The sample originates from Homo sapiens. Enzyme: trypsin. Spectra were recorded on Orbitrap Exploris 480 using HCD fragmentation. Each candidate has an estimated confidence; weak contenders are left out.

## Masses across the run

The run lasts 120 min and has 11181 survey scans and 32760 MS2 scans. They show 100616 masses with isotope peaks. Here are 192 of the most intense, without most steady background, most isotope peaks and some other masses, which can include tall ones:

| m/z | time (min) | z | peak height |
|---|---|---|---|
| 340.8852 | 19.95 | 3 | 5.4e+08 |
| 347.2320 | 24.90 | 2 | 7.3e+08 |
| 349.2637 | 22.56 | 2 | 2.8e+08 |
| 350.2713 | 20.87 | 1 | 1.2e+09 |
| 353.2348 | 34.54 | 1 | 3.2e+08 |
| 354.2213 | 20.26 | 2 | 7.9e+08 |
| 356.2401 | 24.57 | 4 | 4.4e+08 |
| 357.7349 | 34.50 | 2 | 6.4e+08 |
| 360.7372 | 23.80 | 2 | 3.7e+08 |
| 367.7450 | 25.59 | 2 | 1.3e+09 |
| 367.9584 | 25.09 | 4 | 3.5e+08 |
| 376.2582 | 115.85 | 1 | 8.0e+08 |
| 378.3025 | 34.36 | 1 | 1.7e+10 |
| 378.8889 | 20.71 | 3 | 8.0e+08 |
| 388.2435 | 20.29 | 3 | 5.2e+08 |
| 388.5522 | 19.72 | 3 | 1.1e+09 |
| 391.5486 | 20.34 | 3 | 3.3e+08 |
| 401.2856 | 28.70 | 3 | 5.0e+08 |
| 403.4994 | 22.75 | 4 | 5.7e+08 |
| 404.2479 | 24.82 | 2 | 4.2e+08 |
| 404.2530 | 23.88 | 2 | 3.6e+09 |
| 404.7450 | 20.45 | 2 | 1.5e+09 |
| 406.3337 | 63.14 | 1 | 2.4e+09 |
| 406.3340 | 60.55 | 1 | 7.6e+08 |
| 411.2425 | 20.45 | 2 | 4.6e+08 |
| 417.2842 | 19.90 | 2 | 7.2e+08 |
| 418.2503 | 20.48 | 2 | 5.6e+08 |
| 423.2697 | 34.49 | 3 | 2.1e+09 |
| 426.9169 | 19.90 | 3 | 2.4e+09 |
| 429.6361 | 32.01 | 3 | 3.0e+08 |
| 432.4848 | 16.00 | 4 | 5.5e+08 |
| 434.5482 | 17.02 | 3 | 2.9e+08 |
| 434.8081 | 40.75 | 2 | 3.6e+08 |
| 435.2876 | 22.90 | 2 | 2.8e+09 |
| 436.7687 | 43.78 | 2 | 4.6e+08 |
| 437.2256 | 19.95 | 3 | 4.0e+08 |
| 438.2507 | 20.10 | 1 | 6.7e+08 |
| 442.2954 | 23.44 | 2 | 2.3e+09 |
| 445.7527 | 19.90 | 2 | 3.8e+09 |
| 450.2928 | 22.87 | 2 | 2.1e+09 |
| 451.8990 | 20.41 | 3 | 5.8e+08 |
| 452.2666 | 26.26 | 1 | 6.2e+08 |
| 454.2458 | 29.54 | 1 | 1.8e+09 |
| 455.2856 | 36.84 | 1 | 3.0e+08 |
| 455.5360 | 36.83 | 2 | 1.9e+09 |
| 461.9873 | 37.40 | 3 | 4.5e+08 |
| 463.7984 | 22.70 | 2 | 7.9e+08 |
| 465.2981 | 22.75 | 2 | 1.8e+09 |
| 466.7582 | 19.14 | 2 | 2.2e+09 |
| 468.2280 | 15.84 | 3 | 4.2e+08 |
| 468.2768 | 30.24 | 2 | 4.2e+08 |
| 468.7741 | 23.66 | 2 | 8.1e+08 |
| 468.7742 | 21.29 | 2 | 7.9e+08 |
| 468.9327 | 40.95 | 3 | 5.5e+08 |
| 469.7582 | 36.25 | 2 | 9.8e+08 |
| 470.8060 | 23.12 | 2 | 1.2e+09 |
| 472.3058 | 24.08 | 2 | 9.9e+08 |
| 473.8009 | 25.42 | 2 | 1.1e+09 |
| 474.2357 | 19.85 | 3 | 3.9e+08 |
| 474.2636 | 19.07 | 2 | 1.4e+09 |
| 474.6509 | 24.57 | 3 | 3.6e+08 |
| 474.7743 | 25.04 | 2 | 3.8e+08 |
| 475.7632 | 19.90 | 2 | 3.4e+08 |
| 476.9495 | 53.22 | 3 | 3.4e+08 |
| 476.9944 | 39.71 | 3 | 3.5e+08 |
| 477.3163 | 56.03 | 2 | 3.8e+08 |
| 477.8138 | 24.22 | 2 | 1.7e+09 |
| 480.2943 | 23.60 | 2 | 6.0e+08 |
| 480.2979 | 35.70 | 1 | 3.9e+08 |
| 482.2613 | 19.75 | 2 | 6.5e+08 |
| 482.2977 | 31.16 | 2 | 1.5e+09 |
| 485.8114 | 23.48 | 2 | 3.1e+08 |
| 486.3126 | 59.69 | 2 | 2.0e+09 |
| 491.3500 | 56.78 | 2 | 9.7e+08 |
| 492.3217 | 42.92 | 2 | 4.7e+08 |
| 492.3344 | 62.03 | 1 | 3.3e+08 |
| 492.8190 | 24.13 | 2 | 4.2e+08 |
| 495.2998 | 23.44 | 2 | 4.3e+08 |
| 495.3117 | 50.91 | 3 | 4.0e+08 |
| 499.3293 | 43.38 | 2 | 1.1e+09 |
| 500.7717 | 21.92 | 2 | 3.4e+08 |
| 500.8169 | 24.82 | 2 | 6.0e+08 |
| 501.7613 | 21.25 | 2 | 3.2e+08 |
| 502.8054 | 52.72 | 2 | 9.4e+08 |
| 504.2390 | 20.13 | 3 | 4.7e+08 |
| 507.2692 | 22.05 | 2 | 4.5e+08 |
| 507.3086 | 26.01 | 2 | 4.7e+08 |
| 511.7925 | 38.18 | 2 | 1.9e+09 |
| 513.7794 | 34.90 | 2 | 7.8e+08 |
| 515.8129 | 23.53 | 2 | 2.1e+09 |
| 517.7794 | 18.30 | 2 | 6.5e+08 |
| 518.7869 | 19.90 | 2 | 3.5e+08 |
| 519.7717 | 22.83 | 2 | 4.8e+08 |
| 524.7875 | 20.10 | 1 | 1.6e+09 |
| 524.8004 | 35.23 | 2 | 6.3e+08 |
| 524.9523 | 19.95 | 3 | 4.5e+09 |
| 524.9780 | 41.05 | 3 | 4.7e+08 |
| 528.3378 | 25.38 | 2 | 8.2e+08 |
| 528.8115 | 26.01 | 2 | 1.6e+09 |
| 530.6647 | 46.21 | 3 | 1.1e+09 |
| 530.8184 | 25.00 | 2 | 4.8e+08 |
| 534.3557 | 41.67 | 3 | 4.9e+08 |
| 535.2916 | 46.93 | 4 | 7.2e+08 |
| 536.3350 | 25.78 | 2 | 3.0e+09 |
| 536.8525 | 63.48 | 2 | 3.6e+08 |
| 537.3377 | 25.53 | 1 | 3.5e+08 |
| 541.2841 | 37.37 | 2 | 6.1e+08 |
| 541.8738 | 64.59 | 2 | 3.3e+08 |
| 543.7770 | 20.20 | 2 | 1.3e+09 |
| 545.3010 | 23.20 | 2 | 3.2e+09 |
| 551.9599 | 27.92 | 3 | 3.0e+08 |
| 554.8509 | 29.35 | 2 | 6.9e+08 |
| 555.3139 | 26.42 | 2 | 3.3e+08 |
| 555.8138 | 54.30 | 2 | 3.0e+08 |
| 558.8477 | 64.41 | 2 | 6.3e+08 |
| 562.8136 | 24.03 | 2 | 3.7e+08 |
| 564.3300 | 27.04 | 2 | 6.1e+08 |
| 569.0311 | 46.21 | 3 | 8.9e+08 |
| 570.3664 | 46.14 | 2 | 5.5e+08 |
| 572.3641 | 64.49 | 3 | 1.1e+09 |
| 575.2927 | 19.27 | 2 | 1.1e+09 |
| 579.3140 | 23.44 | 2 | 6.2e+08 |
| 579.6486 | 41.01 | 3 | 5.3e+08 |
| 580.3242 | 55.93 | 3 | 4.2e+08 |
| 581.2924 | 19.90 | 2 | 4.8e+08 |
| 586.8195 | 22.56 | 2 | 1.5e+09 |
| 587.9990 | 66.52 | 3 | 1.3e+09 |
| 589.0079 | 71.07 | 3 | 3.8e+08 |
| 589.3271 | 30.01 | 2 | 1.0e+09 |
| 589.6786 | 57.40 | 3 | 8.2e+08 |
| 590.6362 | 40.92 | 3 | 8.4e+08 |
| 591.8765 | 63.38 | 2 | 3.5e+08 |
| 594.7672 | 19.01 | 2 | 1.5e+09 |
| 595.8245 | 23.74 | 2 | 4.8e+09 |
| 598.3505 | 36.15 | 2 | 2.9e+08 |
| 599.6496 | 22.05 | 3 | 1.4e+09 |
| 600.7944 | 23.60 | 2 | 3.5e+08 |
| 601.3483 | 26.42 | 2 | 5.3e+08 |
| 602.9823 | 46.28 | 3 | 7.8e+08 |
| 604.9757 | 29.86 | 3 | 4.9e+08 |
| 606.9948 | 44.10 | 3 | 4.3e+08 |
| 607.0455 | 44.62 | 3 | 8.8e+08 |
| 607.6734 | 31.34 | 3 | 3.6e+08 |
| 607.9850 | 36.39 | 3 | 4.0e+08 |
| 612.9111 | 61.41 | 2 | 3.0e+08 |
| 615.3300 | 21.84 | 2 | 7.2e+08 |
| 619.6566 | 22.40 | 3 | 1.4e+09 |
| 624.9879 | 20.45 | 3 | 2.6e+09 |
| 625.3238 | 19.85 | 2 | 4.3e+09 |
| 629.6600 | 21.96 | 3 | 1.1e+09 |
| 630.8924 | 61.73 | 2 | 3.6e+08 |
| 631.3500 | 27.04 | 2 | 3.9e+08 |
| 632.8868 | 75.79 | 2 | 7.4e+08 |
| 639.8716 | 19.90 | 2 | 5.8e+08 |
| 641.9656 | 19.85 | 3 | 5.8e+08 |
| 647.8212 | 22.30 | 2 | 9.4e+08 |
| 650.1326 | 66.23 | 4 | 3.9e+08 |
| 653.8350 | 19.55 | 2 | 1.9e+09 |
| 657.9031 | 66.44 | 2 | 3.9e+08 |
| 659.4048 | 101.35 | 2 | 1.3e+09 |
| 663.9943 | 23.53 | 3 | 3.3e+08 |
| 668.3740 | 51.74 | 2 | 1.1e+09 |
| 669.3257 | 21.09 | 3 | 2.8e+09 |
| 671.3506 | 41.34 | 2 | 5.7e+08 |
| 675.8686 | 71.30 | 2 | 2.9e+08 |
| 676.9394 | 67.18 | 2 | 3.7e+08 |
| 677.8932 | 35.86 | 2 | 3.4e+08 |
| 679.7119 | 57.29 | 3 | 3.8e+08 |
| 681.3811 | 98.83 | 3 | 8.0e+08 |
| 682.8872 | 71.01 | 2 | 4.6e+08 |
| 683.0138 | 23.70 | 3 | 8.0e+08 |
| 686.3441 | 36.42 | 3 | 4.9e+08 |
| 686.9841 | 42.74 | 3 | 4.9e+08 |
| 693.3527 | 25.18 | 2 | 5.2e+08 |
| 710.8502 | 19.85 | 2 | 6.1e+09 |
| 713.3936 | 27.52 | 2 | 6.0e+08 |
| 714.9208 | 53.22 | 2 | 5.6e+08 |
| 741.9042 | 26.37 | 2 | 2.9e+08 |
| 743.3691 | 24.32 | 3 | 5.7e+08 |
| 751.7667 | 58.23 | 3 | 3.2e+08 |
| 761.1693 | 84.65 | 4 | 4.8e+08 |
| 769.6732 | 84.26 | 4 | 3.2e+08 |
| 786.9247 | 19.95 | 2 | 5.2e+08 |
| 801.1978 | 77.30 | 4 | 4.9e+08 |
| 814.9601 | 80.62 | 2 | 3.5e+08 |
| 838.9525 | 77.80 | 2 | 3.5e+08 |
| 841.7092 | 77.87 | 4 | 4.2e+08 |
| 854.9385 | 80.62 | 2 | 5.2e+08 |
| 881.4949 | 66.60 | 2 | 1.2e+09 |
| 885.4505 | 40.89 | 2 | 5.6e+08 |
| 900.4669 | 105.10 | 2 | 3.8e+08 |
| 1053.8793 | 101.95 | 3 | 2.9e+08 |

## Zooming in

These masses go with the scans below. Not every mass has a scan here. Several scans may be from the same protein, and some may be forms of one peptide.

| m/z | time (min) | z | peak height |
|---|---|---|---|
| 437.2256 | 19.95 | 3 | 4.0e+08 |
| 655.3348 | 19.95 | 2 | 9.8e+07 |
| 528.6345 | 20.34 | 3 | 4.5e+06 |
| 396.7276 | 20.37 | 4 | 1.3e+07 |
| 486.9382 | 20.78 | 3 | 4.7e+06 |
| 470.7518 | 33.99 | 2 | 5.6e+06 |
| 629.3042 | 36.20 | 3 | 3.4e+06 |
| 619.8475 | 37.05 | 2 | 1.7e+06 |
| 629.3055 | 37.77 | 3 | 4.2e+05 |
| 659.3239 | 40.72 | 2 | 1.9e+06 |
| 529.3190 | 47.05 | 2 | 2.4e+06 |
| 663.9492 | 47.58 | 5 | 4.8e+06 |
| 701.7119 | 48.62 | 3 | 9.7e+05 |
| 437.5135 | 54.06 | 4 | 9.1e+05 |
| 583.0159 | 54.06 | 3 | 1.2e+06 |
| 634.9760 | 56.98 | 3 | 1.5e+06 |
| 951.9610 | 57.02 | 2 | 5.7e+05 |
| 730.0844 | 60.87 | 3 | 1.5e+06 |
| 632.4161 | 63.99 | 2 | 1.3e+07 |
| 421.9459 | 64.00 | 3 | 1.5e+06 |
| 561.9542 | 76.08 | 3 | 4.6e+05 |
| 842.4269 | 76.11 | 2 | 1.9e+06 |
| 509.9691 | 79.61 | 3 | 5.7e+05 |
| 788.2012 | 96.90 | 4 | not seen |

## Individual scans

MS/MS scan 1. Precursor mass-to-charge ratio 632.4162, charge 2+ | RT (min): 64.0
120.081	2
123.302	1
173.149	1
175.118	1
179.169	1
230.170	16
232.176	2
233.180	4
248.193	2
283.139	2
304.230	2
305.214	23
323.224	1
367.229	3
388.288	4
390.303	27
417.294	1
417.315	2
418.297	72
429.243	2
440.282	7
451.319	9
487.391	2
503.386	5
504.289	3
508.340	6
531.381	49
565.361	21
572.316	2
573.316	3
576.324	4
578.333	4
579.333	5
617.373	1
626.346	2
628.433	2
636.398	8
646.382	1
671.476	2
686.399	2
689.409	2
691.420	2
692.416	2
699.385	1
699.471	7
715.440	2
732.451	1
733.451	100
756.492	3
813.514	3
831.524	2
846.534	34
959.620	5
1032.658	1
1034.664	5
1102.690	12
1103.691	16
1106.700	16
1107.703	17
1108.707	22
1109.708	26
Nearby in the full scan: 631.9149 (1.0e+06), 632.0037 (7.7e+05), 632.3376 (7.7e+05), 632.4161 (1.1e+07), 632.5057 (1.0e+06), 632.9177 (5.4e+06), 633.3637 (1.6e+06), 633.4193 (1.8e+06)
Annotation:
- y5, 733.451
- b1, 418.297
- b2, 531.381
- y6, 846.534
- a1, 390.303
- tag ion, 305.214
- y3, 565.361
- y1, 451.319
- y4, 636.398
- b4, 699.471
- y2, 508.340
- a2, 503.386
- b5, 756.492
- b6, 813.514
- y5^2, 367.229
- int PAGG, 283.139
- a4, 671.476
- b3, 628.433
Sequences that fit:
1. [TMTpro]-ILPAGGK[TMTpro] | 99%

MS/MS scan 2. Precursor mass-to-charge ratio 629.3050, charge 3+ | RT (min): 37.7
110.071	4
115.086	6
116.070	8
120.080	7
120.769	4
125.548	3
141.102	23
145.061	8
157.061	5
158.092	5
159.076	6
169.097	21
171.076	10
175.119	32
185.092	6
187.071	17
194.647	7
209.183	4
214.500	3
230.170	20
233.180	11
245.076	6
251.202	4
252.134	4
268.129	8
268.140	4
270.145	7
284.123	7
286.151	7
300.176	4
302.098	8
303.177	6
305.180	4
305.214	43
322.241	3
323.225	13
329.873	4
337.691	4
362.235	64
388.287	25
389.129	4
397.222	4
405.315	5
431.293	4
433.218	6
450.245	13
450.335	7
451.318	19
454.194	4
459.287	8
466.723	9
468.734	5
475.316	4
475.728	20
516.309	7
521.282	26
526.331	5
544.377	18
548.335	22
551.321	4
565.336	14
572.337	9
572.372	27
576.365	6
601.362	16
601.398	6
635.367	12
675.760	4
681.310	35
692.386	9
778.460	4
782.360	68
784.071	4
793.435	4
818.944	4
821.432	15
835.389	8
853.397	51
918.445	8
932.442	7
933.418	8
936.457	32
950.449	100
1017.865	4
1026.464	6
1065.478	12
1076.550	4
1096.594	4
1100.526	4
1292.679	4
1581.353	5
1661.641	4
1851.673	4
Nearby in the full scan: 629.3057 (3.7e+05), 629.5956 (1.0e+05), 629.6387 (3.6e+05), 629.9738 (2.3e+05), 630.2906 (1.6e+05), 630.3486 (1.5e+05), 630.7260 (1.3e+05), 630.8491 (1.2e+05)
Annotation:
- y8, 950.449
- y6, 782.360
- y7, 853.397
- tag ion, 305.214
- y5, 681.310
- b6, 936.457
- y1, 175.119
- y4, 521.282
- int PA-28, 141.102
- b2, 548.335
- int PA, 169.097
- y8^2, 475.728
- int GE, 187.071
- b5, 821.432
- y3, 450.245
- b3, 635.367
- y9, 1065.478
- y8-18^2, 466.723
- b4, 692.386
- y8-17, 933.418
- int SG, 145.061
- int GED, 302.098
- y7-18, 835.389
- b6-18, 918.445
- y8-18, 932.442
- int DPA, 284.123
- y2-17, 286.151
- int PAT, 270.145
- imm(F), 120.080
- int GE-28, 159.076
- y2, 303.177
- int ED, 245.076
- y3-17, 433.218
- y1-17, 158.092
- b6^2, 468.734
- a1, 405.315
- int DSGE, 389.129
- a5, 793.435
- int PAT-18, 252.134
- b4-18^2, 337.691
Sequences that fit:
1. K[TMTpro]DSGEDPATC[Carbamidomethyl]AFQR | 80%
2. [TMTpro]-KDSGEDPATC[Carbamidomethyl]AFQR | 15%
Same sequence; the site is what is uncertain.

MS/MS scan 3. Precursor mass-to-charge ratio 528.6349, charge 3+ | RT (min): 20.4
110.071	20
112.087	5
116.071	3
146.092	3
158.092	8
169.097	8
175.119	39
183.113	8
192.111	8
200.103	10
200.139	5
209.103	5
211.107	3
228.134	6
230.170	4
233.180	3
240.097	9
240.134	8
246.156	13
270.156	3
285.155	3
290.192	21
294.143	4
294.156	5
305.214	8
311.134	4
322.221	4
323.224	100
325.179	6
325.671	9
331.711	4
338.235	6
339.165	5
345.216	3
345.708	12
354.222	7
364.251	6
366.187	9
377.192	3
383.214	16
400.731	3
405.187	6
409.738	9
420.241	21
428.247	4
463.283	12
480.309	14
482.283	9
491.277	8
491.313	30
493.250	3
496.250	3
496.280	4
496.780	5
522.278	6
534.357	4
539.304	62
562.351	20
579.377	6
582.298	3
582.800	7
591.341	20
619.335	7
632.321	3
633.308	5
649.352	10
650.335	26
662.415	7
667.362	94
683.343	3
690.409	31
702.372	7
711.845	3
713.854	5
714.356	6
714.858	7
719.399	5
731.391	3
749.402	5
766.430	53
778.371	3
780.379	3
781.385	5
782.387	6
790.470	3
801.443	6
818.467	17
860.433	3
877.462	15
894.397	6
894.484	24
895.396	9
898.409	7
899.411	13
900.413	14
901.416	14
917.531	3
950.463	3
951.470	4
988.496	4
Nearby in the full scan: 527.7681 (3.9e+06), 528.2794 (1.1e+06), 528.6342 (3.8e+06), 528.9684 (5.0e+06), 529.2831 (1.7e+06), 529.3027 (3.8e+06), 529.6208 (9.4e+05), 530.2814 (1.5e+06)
Annotation:
- y6, 667.362
- y5, 539.304
- y7, 766.430
- y1, 175.119
- b4, 690.409
- b2, 491.313
- y6-17, 650.335
- y8, 894.484
- b3, 562.351
- imm(H), 110.071
- b5, 818.467
- y3, 383.214
- y8-17, 877.462
- y2, 246.156
- int AQ, 200.103
- y6-17^2, 325.671
- y3-17, 366.187
- y4, 482.283
- y3^2, 192.111
- y1-17, 158.092
- tag ion, 305.214
- a4, 662.415
- y5-17, 522.278
- int QV, 228.134
- b5-17, 801.443
- y7-17, 749.402
- int HA, 209.103
- int GVH, 294.156
- imm(R-17), 112.087
- int QV-28, 200.139
- a3, 534.357
- y5^2, 270.156
- int VQG, 285.155
- a5, 790.470
- y11-17^2, 582.298
- b6, 917.531
Sequences that fit:
1. [TMTpro]-VSAQQVQGVHAR | 99%

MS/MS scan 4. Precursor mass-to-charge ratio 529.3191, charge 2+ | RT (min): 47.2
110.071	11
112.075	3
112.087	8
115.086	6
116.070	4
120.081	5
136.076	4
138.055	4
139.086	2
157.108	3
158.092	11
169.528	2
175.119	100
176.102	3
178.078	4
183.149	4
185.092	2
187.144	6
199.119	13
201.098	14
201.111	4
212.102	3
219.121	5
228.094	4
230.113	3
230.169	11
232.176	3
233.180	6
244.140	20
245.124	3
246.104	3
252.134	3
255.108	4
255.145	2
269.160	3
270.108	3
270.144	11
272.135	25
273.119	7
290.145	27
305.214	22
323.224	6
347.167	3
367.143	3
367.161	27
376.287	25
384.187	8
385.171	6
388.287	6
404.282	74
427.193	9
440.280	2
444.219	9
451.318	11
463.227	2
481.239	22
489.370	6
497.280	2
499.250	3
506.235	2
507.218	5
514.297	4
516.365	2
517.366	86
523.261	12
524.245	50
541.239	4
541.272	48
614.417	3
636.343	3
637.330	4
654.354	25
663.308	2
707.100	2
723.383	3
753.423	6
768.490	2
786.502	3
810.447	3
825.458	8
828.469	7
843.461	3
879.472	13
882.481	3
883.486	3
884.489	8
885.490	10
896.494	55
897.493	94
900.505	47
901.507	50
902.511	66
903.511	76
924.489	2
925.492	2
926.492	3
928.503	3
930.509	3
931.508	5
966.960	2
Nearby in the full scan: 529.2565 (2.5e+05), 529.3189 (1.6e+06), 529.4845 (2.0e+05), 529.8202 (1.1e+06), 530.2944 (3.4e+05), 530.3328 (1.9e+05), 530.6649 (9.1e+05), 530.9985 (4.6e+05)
Annotation:
- y1, 175.119
- b2, 517.366
- b1, 404.282
- y5-17, 524.245
- y5, 541.272
- int PPGN[Deamidated], 367.161
- y2, 290.145
- y2-18, 272.135
- y6, 654.354
- a1, 376.287
- tag ion, 305.214
- y1-17, 158.092
- y4-17, 427.193
- y4, 444.219
- imm(R-17), 112.087
- y2-17, 273.119
- a2, 489.370
- y6-17, 637.330
- int PGN[Deamidated], 270.108
- y1-18, 157.108
- y3, 347.167
- int PPG, 252.134
- b3, 614.417
- b5, 768.490
Sequences that fit:
1. [TMTpro]-VLPPGN[Deamidated]R | 99%

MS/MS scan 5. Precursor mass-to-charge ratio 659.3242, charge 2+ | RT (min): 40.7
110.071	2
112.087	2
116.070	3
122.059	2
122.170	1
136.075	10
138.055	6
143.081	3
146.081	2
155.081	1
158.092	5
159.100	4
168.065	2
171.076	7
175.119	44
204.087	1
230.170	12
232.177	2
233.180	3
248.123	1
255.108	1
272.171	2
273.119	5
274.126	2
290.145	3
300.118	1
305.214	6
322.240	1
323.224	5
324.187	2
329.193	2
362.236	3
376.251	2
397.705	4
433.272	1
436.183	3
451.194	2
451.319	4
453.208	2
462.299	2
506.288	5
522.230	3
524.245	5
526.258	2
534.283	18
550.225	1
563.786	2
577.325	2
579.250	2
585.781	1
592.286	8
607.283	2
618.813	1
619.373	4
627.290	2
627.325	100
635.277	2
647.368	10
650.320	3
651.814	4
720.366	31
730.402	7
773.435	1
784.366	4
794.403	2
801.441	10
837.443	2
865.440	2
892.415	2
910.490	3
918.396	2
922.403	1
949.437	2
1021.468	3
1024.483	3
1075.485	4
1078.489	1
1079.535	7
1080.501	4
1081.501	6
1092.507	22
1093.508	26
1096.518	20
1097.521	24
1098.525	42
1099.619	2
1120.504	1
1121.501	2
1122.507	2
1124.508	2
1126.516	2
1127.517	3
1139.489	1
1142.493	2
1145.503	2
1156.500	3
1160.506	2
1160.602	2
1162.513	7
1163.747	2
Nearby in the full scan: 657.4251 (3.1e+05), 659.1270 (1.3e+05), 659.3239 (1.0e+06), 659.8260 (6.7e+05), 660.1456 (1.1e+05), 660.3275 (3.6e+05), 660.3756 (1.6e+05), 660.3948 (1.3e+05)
Annotation:
- precursor-64^2, 627.325
- y1, 175.119
- y6-64, 720.366
- b3, 534.283
- b4, 647.368
- imm(Y), 136.075
- b6-64, 801.441
- b8-64, 1079.535
- b5-64, 730.402
- tag ion, 305.214
- y2-17, 273.119
- y1-17, 158.092
- y4, 524.245
- a3, 506.288
- a4, 619.373
- y6, 784.366
- y3-17, 436.183
- b1, 362.236
- y2, 290.145
- precursor-18^2, 650.320
- b5, 794.403
- y5-64, 607.283
- imm(R-17), 112.087
- b6, 865.440
- y3, 453.208
- y8-64, 892.415
- a6, 837.443
Sequences that fit:
1. [TMTpro]-GGDLM[Oxidation]AYDR | 99%

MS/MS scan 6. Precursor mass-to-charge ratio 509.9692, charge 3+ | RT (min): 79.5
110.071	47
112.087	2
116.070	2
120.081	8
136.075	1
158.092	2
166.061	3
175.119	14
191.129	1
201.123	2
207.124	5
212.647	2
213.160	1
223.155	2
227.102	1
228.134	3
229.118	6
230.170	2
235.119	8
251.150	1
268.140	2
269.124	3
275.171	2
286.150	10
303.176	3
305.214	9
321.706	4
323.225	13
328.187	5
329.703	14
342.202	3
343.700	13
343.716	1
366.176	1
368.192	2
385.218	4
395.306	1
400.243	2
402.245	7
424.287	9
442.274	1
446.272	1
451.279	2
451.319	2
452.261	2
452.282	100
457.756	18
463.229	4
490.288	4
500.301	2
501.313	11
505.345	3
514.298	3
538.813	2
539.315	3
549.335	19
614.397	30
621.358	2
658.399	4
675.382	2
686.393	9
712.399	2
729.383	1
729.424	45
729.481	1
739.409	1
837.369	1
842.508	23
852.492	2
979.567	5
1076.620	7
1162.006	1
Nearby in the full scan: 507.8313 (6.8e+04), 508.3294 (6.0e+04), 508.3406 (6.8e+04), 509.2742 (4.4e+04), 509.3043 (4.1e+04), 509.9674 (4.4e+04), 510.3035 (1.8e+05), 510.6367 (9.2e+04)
Annotation:
- b1, 452.282
- imm(H), 110.071
- y6, 729.424
- y5, 614.397
- y7, 842.508
- b2, 549.335
- b5^2, 457.756
- y1, 175.119
- b3^2, 343.700
- y4, 501.313
- y2-17, 286.150
- a1, 424.287
- b3, 686.393
- tag ion, 305.214
- int PH, 235.119
- imm(F), 120.081
- y9, 1076.620
- y3, 402.245
- int ID, 229.118
- int DLV, 328.187
- y8, 979.567
- int PH-28, 207.124
- int PHID, 463.229
- a3, 658.399
- y3-17, 385.218
- y8^2, 490.288
- int IDL, 342.202
- int VQ, 228.134
- y2, 303.176
- y9^2 isotope, 539.315
- b6^2, 514.298
- int ID-28, 201.123
- y1-17, 158.092
- y9^2, 538.813
- b4^2, 400.243
- imm(R-17), 112.087
- int PHIDLV, 675.382
- y6-17, 712.399
- int HI-28, 223.155
- int HI, 251.150
- int HID, 366.176
- int LV, 213.160
Sequences that fit:
1. [TMTpro]-FPHIDLVVQR | 99%

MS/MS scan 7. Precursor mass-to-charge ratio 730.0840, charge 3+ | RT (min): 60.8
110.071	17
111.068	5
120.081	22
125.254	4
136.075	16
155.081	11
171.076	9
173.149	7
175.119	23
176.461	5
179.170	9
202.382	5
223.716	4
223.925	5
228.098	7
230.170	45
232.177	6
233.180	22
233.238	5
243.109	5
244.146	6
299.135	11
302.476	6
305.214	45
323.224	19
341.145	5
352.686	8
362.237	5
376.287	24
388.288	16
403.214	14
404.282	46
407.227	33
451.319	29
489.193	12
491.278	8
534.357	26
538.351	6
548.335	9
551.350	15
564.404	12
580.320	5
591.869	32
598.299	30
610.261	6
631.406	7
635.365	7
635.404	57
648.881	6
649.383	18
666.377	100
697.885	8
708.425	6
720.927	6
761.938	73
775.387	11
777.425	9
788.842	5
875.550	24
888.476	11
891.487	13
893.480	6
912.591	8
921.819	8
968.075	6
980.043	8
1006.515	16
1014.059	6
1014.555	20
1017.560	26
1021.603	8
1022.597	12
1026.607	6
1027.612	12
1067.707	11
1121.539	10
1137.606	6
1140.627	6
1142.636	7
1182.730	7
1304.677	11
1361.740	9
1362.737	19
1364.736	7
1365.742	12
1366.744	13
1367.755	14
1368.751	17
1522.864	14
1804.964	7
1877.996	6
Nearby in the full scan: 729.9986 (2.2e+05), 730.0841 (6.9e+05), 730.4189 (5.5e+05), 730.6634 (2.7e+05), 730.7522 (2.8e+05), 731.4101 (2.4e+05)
Annotation: nothing assigned
Sequences that fit: no confident match

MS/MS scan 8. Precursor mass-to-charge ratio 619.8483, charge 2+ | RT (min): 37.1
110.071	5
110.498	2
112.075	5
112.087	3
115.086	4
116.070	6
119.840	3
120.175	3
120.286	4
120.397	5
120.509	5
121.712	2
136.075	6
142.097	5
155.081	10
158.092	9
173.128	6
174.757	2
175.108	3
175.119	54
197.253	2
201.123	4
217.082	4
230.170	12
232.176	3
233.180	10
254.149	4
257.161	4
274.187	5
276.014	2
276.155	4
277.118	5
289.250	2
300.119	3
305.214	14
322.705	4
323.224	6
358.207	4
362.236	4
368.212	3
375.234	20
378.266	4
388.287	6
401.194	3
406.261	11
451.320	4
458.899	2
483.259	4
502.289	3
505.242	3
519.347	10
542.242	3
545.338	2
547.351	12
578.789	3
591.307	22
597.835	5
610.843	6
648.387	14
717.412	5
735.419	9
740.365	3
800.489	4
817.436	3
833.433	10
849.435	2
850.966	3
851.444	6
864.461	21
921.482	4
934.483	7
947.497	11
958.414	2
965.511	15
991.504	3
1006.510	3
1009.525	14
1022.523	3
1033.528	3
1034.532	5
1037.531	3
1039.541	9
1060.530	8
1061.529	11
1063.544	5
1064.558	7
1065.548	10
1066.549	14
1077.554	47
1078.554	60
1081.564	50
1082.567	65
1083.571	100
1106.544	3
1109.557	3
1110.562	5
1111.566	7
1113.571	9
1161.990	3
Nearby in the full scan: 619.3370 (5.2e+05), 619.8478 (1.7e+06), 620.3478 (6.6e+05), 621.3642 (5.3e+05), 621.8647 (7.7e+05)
Annotation:
- y1, 175.119
- y5, 591.307
- b5, 864.461
- y3, 375.234
- b6, 965.511
- b3, 648.387
- tag ion, 305.214
- b1, 406.261
- b6-18, 947.497
- y7, 833.433
- b2, 519.347
- b4, 735.419
- y1-17, 158.092
- precursor-18^2, 610.843
- b4-18, 717.412
- y2, 274.187
- y3-17, 358.207
- y2-17, 257.161
- a1, 378.266
- imm(R-17), 112.087
Sequences that fit:
1. [TMTpro]-TIESETVR | 99%

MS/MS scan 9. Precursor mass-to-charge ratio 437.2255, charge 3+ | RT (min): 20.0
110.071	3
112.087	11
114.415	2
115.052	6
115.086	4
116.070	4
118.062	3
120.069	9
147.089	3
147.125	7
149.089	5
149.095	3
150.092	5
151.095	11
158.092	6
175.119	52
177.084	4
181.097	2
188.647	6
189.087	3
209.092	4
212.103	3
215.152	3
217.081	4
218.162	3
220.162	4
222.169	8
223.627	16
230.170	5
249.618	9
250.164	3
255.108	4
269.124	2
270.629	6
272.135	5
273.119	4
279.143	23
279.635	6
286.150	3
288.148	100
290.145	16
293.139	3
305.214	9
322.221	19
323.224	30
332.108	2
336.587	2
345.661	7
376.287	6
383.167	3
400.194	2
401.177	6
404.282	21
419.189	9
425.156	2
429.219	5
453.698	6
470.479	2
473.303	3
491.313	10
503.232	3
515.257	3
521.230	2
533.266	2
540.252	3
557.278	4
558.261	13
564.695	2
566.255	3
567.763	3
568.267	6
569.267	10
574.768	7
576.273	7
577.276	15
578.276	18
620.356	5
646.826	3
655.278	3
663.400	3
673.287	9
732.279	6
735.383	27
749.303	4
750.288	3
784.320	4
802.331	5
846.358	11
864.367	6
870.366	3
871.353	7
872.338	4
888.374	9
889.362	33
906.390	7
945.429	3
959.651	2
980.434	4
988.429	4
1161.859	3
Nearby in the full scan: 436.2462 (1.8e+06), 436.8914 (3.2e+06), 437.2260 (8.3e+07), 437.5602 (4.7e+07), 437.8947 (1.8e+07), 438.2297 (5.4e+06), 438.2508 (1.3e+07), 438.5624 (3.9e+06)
Annotation:
- y4^2, 288.148
- y1, 175.119
- y7-17, 889.362
- b4, 735.383
- y4-18^2, 279.143
- b1, 404.282
- y3^2, 223.627
- y2, 290.145
- y4-17, 558.261
- imm(R-17), 112.087
- b2, 491.313
- tag ion, 305.214
- y5-17, 673.287
- y7-18, 888.374
- y5^2, 345.661
- y7, 906.390
- y7^2, 453.698
- y4-17^2, 279.635
- y1-17, 158.092
- a1, 376.287
- y6-18^2, 401.177
- y2-18, 272.135
- y6-17, 802.331
- y3-17, 429.219
- b3, 620.356
- int SE, 217.081
- y4-18, 557.278
- y2-17, 273.119
- b2-18, 473.303
- int SE-28, 189.087
- int ER, 286.150
- int SED, 332.108
Sequences that fit:
1. [TMTpro]-VSEDERDR | 99%

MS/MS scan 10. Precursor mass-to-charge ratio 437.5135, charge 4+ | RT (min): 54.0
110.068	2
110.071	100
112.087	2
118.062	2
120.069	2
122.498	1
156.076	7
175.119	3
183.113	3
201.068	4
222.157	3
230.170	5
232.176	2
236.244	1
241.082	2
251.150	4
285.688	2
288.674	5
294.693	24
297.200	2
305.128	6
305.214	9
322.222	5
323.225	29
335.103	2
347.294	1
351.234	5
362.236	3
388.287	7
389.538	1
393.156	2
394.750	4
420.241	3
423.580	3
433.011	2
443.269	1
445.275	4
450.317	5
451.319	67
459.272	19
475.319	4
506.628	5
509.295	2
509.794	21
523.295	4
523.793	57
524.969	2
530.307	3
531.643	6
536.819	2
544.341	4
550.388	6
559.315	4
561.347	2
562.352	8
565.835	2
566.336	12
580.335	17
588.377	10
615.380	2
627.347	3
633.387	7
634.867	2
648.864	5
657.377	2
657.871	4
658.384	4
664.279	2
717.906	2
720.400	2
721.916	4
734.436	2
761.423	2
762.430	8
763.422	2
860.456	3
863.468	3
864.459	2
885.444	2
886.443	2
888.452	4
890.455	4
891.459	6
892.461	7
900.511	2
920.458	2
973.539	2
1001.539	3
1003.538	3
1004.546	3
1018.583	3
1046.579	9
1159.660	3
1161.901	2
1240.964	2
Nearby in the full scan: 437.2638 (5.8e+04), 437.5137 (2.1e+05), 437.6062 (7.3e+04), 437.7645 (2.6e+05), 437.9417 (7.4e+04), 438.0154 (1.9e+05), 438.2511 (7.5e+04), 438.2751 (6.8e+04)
Annotation:
- imm(H), 110.071
- y1, 451.319
- b6^2, 523.793
- y2^2, 294.693
- b5^2, 459.272
- b7^2, 580.335
- y2, 588.377
- b6, 1046.579
- tag ion, 305.214
- b2^2, 288.674
- y3^2, 351.234
- b8^2, 648.864
- b3-17, 658.384
- b4^2, 394.750
- int LH, 251.150
- b2-17, 559.315
- b7, 1159.660
- b1, 420.241
- a6, 1018.583
- y6^2, 536.819
- precursor-18^4, 433.011
- b5-17, 900.511
- imm(R-17), 112.087
- y8^3, 443.269
Sequences that fit:
1. [TMTpro]-DRVLEELHK[TMTpro] | 99%

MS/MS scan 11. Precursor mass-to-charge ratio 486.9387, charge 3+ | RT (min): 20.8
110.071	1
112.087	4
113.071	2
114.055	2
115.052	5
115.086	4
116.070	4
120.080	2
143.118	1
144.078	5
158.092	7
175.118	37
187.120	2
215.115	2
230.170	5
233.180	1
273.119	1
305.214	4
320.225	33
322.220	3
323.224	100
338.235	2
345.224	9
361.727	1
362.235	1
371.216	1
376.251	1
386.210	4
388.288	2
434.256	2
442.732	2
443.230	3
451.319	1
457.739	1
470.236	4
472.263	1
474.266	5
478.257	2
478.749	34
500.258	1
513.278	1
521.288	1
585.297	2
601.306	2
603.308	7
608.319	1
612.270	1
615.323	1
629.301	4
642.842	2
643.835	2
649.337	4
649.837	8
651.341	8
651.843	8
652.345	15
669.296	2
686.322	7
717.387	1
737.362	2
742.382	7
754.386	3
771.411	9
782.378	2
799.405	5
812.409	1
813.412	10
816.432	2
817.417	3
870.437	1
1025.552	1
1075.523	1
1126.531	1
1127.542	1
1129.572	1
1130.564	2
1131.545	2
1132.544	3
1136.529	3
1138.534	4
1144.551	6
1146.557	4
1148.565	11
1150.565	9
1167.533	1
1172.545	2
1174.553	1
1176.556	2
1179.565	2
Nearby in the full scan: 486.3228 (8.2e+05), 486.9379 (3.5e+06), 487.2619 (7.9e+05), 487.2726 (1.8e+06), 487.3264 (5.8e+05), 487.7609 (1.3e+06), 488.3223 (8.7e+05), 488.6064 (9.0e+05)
Annotation:
- y1, 175.118
- y1-17, 158.092
- tag ion, 305.214
- imm(R-17), 112.087
- b1, 434.256
- b4, 737.362
- b6^2, 642.842
- y3^2, 361.727
- b3, 608.319
- y6^2, 513.278
- b2, 521.288
- y2-17, 273.119
- y6, 1025.552
Sequences that fit:
1. [TMTpro]-ESSEK[TMTpro]DR | 90%

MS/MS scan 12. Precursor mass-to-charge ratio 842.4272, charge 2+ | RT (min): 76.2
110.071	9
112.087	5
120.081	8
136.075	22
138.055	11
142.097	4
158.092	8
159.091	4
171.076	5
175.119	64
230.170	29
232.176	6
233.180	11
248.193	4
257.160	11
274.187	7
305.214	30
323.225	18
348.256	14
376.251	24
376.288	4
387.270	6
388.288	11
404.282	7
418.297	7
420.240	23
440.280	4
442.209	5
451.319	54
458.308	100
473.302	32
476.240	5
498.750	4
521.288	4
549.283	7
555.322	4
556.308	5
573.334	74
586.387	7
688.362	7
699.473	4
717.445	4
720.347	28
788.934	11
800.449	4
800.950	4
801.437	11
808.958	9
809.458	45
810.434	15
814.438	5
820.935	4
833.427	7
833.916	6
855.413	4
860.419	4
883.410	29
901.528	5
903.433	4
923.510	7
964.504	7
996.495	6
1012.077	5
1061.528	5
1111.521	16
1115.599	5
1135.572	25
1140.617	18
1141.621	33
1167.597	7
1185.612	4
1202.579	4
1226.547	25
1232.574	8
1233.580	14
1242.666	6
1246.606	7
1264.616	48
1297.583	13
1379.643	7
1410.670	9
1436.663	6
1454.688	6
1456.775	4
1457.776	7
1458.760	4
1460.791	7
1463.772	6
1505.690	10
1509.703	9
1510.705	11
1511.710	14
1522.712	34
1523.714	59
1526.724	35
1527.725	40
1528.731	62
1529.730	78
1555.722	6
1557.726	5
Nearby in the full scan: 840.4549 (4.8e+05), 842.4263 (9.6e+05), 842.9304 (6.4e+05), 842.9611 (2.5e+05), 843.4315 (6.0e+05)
Annotation:
- y4, 458.308
- y5, 573.334
- y1, 175.119
- y11, 1264.616
- tag ion, 305.214
- b5, 883.410
- b4, 720.347
- y10, 1135.572
- b8, 1226.547
- b1, 420.240
- imm(Y), 136.075
- b7, 1111.521
- b9, 1297.583
- y2-17, 257.160
- b10, 1410.670
- y1-17, 158.092
- y11-18, 1246.606
- precursor-18^2, 833.427
- y8, 964.504
- y6, 688.362
- b2, 549.283
- y2, 274.187
- precursor-17^2, 833.916
- b6, 996.495
- y3, 387.270
- y9-17, 1061.528
- y5-17, 556.308
- imm(R-17), 112.087
- y5-18, 555.322
- a2, 521.288
- a5, 855.413
Sequences that fit:
1. [TMTpro]-DEGNYLDDALVR | 99%

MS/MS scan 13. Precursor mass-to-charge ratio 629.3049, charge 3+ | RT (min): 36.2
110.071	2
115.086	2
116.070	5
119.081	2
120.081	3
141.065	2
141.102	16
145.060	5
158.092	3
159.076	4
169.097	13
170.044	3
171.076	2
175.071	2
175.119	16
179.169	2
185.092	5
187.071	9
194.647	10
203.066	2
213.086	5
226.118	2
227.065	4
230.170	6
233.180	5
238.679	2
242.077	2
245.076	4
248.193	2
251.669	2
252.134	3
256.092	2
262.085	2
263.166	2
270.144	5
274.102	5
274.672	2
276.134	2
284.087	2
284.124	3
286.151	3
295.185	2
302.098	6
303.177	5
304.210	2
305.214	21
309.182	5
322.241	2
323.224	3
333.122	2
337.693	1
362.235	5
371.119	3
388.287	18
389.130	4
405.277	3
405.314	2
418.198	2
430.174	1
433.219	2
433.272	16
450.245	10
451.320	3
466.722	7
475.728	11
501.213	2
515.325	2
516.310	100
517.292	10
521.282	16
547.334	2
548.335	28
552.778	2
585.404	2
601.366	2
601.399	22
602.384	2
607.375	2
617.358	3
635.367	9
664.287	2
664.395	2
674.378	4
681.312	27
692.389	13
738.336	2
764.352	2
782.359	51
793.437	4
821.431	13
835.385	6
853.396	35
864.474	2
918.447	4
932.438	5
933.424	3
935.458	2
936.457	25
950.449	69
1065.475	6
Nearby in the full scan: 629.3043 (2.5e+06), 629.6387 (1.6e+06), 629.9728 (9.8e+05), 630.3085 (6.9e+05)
Annotation:
- y8, 950.449
- y6, 782.359
- y7, 853.396
- b2, 548.335
- y5, 681.312
- b6, 936.457
- tag ion, 305.214
- y1, 175.119
- int PA-28, 141.102
- y4, 521.282
- int PA, 169.097
- b5, 821.431
- b4, 692.389
- y8^2, 475.728
- y3, 450.245
- int GE, 187.071
- b3, 635.367
- y8-18^2, 466.722
- y9, 1065.475
- y7-18, 835.385
- int GED, 302.098
- y2, 303.177
- int DP, 213.086
- int PAT, 270.144
- b3-18^2, 309.182
- int DP-28, 185.092
- y8-18, 932.438
- int SG, 145.060
- int SGE, 274.102
- a5, 793.437
- int GE-28, 159.076
- int DSGE, 389.130
- int ED, 245.076
- int ED-18, 227.065
- b4-18, 674.378
- b6-18, 918.447
- y8-17, 933.424
- y2-17, 286.151
- imm(F), 120.081
- int PAT-18, 252.134
- int DPA, 284.124
- y1-17, 158.092
- b3-18, 617.358
- int GED-18, 284.087
- y3-17, 433.219
- y5-17, 664.287
- int FQ, 276.134
- int ATC[Carbamidomethyl], 333.122
- y6-18, 764.352
- b8^2, 552.778
- a1, 405.314
- int DS-28, 175.071
- b2^2, 274.672
- int PATC[Carbamidomethyl]A, 501.213
- a3, 607.375
- a4, 664.395
- y7-18^2, 418.198
- int SGE-18, 256.092
- int DS, 203.066
- int TC[Carbamidomethyl], 262.085
- int PATC[Carbamidomethyl], 430.174
- b4-18^2, 337.693
Sequences that fit:
1. K[TMTpro]DSGEDPATC[Carbamidomethyl]AFQR | 90%
2. [TMTpro]-KDSGEDPATC[Carbamidomethyl]AFQR | 5%
Same sequence; the site is what is uncertain.

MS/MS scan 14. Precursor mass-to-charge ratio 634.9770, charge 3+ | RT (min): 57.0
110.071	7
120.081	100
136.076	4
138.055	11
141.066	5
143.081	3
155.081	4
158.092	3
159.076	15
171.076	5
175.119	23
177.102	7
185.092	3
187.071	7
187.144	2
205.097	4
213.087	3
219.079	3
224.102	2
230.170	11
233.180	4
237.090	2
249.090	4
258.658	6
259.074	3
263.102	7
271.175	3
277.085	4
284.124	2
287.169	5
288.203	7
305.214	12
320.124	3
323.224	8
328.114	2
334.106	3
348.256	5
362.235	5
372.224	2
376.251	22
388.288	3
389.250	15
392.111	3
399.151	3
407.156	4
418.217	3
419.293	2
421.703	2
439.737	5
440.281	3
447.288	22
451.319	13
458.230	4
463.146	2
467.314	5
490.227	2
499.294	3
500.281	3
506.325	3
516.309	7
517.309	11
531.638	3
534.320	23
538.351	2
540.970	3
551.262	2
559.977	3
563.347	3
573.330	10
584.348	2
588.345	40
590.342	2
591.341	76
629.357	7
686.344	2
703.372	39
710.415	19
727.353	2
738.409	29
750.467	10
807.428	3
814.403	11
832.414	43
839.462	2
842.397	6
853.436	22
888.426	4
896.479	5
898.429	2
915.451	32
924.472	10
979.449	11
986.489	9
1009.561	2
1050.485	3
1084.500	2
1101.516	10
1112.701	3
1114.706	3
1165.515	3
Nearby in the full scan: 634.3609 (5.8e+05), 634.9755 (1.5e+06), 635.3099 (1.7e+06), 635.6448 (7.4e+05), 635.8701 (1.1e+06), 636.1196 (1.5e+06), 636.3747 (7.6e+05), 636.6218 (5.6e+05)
Annotation:
- imm(F), 120.081
- b4, 591.341
- y7, 832.414
- y5, 588.345
- y6, 703.372
- y8-64, 915.451
- b5, 738.409
- b3, 534.320
- y1, 175.119
- b2, 447.288
- b1, 376.251
- b6, 853.436
- a5, 710.415
- int AS, 159.076
- y3, 389.250
- tag ion, 305.214
- y8, 979.449
- y4, 517.309
- y7-18, 814.403
- b7, 924.472
- y10-64, 1101.516
- b4-18, 573.330
- y9-64, 986.489
- int N[Deamidated]A, 187.071
- int GF-28, 177.102
- b3-18, 516.309
- y2, 288.203
- int FN[Deamidated], 263.102
- a1, 348.256
- int AS-18, 141.066
- a7, 896.479
- int M[Oxidation]E, 277.085
- y8-64^2, 458.230
- int GF, 205.097
- int M[Oxidation]E-28, 249.090
- int SGFN[Deamidated], 407.156
- int N[Deamidated]AM[Oxidation], 334.106
- y10, 1165.515
- int GFN[Deamidated], 320.124
- y1-17, 158.092
- a3, 506.325
- int M[Oxidation]ED, 392.111
- y9, 1050.485
- int M[Oxidation]E-18, 259.074
- y4-18, 499.294
- y2-17, 271.175
- a4, 563.347
- int AM[Oxidation], 219.079
- y4-17, 500.281
- a2, 419.293
- y3-17, 372.224
- y6-17, 686.344
- int N[Deamidated]AM[Oxidation]E, 463.146
- y8^2, 490.227
Sequences that fit:
1. [TMTpro]-AASGFN[Deamidated]AM[Oxidation]EDAQTLR | 99%

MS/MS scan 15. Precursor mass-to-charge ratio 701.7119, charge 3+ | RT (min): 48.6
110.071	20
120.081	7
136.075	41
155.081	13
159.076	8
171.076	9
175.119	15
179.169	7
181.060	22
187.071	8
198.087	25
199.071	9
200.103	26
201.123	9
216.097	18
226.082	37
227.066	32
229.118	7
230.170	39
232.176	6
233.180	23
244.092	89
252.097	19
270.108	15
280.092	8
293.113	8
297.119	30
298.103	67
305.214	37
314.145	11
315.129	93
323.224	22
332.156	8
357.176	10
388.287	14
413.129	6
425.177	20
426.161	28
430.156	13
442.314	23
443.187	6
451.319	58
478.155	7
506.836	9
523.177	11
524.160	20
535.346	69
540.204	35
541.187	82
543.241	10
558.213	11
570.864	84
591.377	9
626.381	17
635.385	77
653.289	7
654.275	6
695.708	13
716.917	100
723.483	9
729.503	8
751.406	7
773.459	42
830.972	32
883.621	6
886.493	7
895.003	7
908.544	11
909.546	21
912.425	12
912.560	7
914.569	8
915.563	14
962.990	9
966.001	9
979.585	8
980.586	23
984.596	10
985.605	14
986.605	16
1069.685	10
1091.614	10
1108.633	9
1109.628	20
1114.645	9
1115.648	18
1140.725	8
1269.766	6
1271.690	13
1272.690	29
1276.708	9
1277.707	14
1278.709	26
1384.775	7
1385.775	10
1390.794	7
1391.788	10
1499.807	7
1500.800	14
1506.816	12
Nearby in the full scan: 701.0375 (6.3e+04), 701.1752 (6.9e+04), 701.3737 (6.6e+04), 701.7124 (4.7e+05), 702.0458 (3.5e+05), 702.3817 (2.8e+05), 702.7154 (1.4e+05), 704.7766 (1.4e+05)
Annotation:
- y7^2, 716.917
- b3, 315.129
- b2, 244.092
- y5^2, 570.864
- b5-17, 541.187
- y6^2, 635.385
- y4^2, 535.346
- b3-17, 298.103
- y1, 451.319
- y8^2, 773.459
- imm(Y), 136.075
- b2-18, 226.082
- tag ion, 305.214
- b5-18, 540.204
- y9^2, 830.972
- b2-17, 227.066
- b3-18, 297.119
- b4-17, 426.161
- int AQ, 200.103
- y2^2, 442.314
- b4-18, 425.177
- a2, 216.097
- y6-18^2, 626.381
- int DAQD, 430.156
- precursor-18^3, 695.708
- b5, 558.213
- int QDL, 357.176
- y4, 1069.685
- y3^2, 506.836
- int DL-28, 201.123
- y5, 1140.725
- int DA, 187.071
- int DA-28, 159.076
- int YE, 293.113
- int DL, 229.118
- y10-17^2, 886.493
- y10^2, 895.003
- b6-18, 653.289
- b4, 443.187
- y2, 883.621
- y6, 1269.766
- b6-17, 654.275
Sequences that fit:
1. QDAQDLYEAGEK[TMTpro]K[TMTpro] | 99%

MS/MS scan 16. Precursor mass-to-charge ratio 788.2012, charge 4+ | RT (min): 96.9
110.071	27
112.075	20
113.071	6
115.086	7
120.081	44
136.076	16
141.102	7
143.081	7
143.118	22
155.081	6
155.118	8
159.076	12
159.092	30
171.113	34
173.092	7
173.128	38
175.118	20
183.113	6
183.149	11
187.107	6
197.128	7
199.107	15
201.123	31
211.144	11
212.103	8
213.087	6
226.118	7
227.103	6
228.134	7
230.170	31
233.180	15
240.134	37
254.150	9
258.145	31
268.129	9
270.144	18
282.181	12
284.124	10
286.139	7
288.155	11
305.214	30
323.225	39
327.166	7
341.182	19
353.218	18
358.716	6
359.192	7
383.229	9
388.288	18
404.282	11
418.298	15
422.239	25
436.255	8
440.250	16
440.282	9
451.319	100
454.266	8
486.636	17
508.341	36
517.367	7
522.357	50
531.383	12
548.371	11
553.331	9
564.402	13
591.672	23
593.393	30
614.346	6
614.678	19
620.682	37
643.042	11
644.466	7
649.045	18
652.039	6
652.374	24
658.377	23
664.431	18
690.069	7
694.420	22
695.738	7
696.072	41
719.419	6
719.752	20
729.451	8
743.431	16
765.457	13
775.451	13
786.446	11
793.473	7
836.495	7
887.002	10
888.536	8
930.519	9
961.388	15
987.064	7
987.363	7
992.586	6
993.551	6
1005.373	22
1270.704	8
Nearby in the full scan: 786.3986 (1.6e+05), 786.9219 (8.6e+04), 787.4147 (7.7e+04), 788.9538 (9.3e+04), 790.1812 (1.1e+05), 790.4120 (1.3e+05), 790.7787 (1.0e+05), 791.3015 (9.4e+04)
Annotation:
- y1, 451.319
- y2, 522.357
- b13^3, 696.072
- b11^3, 620.682
- y3, 593.393
- tag ion, 305.214
- imm(H), 110.071
- b12^3, 658.377
- b10^3, 591.672
- b14^3, 719.752
- y4, 664.431
- b7^3, 486.636
- b15^3, 743.431
- b4, 775.451
- b16^3, 786.446
- b1, 404.282
- b10^2, 887.002
- b9^3, 553.331
- b11^2, 930.519
- b7^2, 729.451
- b5, 888.536
- b2, 517.367
- y5, 793.473
- b12^2, 987.064
- y7, 993.551
Sequences that fit:
1. [TMTpro]-VLEELHK[TMTpro]AEDSLLAAEEAAAK[TMTpro] | 99%

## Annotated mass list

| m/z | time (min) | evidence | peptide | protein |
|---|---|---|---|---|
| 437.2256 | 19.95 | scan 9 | [TMTpro]-VSEDERDR | TPM1 |
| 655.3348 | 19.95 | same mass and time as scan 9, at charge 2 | [TMTpro]-VSEDERDR | TPM1 |
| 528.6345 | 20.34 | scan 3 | [TMTpro]-VSAQQVQGVHAR | SPP2 |
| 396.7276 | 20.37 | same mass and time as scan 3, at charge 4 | [TMTpro]-VSAQQVQGVHAR | SPP2 |
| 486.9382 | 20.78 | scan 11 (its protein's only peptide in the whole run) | [TMTpro]-ESSEK[TMTpro]DR | RNPS1 (rests on one peptide) |
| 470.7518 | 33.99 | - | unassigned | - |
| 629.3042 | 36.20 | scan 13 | K[TMTpro]DSGEDPATC[Carbamidomethyl]AFQR (site uncertain) | SPP2 |
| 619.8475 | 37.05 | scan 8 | [TMTpro]-TIESETVR | TIMM44 |
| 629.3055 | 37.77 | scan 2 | K[TMTpro]DSGEDPATC[Carbamidomethyl]AFQR (site uncertain) | SPP2 |
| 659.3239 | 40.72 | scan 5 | [TMTpro]-GGDLM[Oxidation]AYDR | HNRNPK |
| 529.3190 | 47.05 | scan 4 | [TMTpro]-VLPPGN[Deamidated]R | SPP2 |
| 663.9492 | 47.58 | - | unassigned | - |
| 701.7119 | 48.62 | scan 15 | QDAQDLYEAGEK[TMTpro]K[TMTpro] | ANXA4 |
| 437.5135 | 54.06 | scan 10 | [TMTpro]-DRVLEELHK[TMTpro] | TPM1 |
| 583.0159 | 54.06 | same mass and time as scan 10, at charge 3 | [TMTpro]-DRVLEELHK[TMTpro] | TPM1 |
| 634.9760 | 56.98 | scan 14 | [TMTpro]-AASGFN[Deamidated]AM[Oxidation]EDAQTLR | ANXA4 |
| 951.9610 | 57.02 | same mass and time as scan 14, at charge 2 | [TMTpro]-AASGFN[Deamidated]AM[Oxidation]EDAQTLR | ANXA4 |
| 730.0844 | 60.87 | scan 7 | unassigned | - |
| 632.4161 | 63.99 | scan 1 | [TMTpro]-ILPAGGK[TMTpro] | NIBAN1 |
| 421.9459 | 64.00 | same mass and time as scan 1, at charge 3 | [TMTpro]-ILPAGGK[TMTpro] | NIBAN1 |
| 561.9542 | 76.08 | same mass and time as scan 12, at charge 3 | [TMTpro]-DEGNYLDDALVR | ANXA4 |
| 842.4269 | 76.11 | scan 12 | [TMTpro]-DEGNYLDDALVR | ANXA4 |
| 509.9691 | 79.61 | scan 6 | [TMTpro]-FPHIDLVVQR | NIBAN1 |
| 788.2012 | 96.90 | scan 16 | [TMTpro]-VLEELHK[TMTpro]AEDSLLAAEEAAAK[TMTpro] | TPM1 |

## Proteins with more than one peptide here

- Scans 1 and 6: 2 peptides of Protein Niban 1 (NIBAN1, Q9BZQ8). These scans cover residues 118-124 and 429-438 of its 928 residues.
- Scans 2, 3, 4 and 13: 3 peptides of Secreted phosphoprotein 24 (SPP2, Q13103). These scans cover residues 94-107, 122-133 and 189-195 of its 211 residues.
- Scans 9, 10 and 16: 3 peptides of Isoform 6 of Tropomyosin alpha-1 chain (TPM1, P09493-6). These scans cover residues 52-80 of its 284 residues.
- Scans 12, 14 and 15: 3 peptides of Annexin A4 (ANXA4, P09525). These scans cover residues 10-24 and 161-185 of its 319 residues.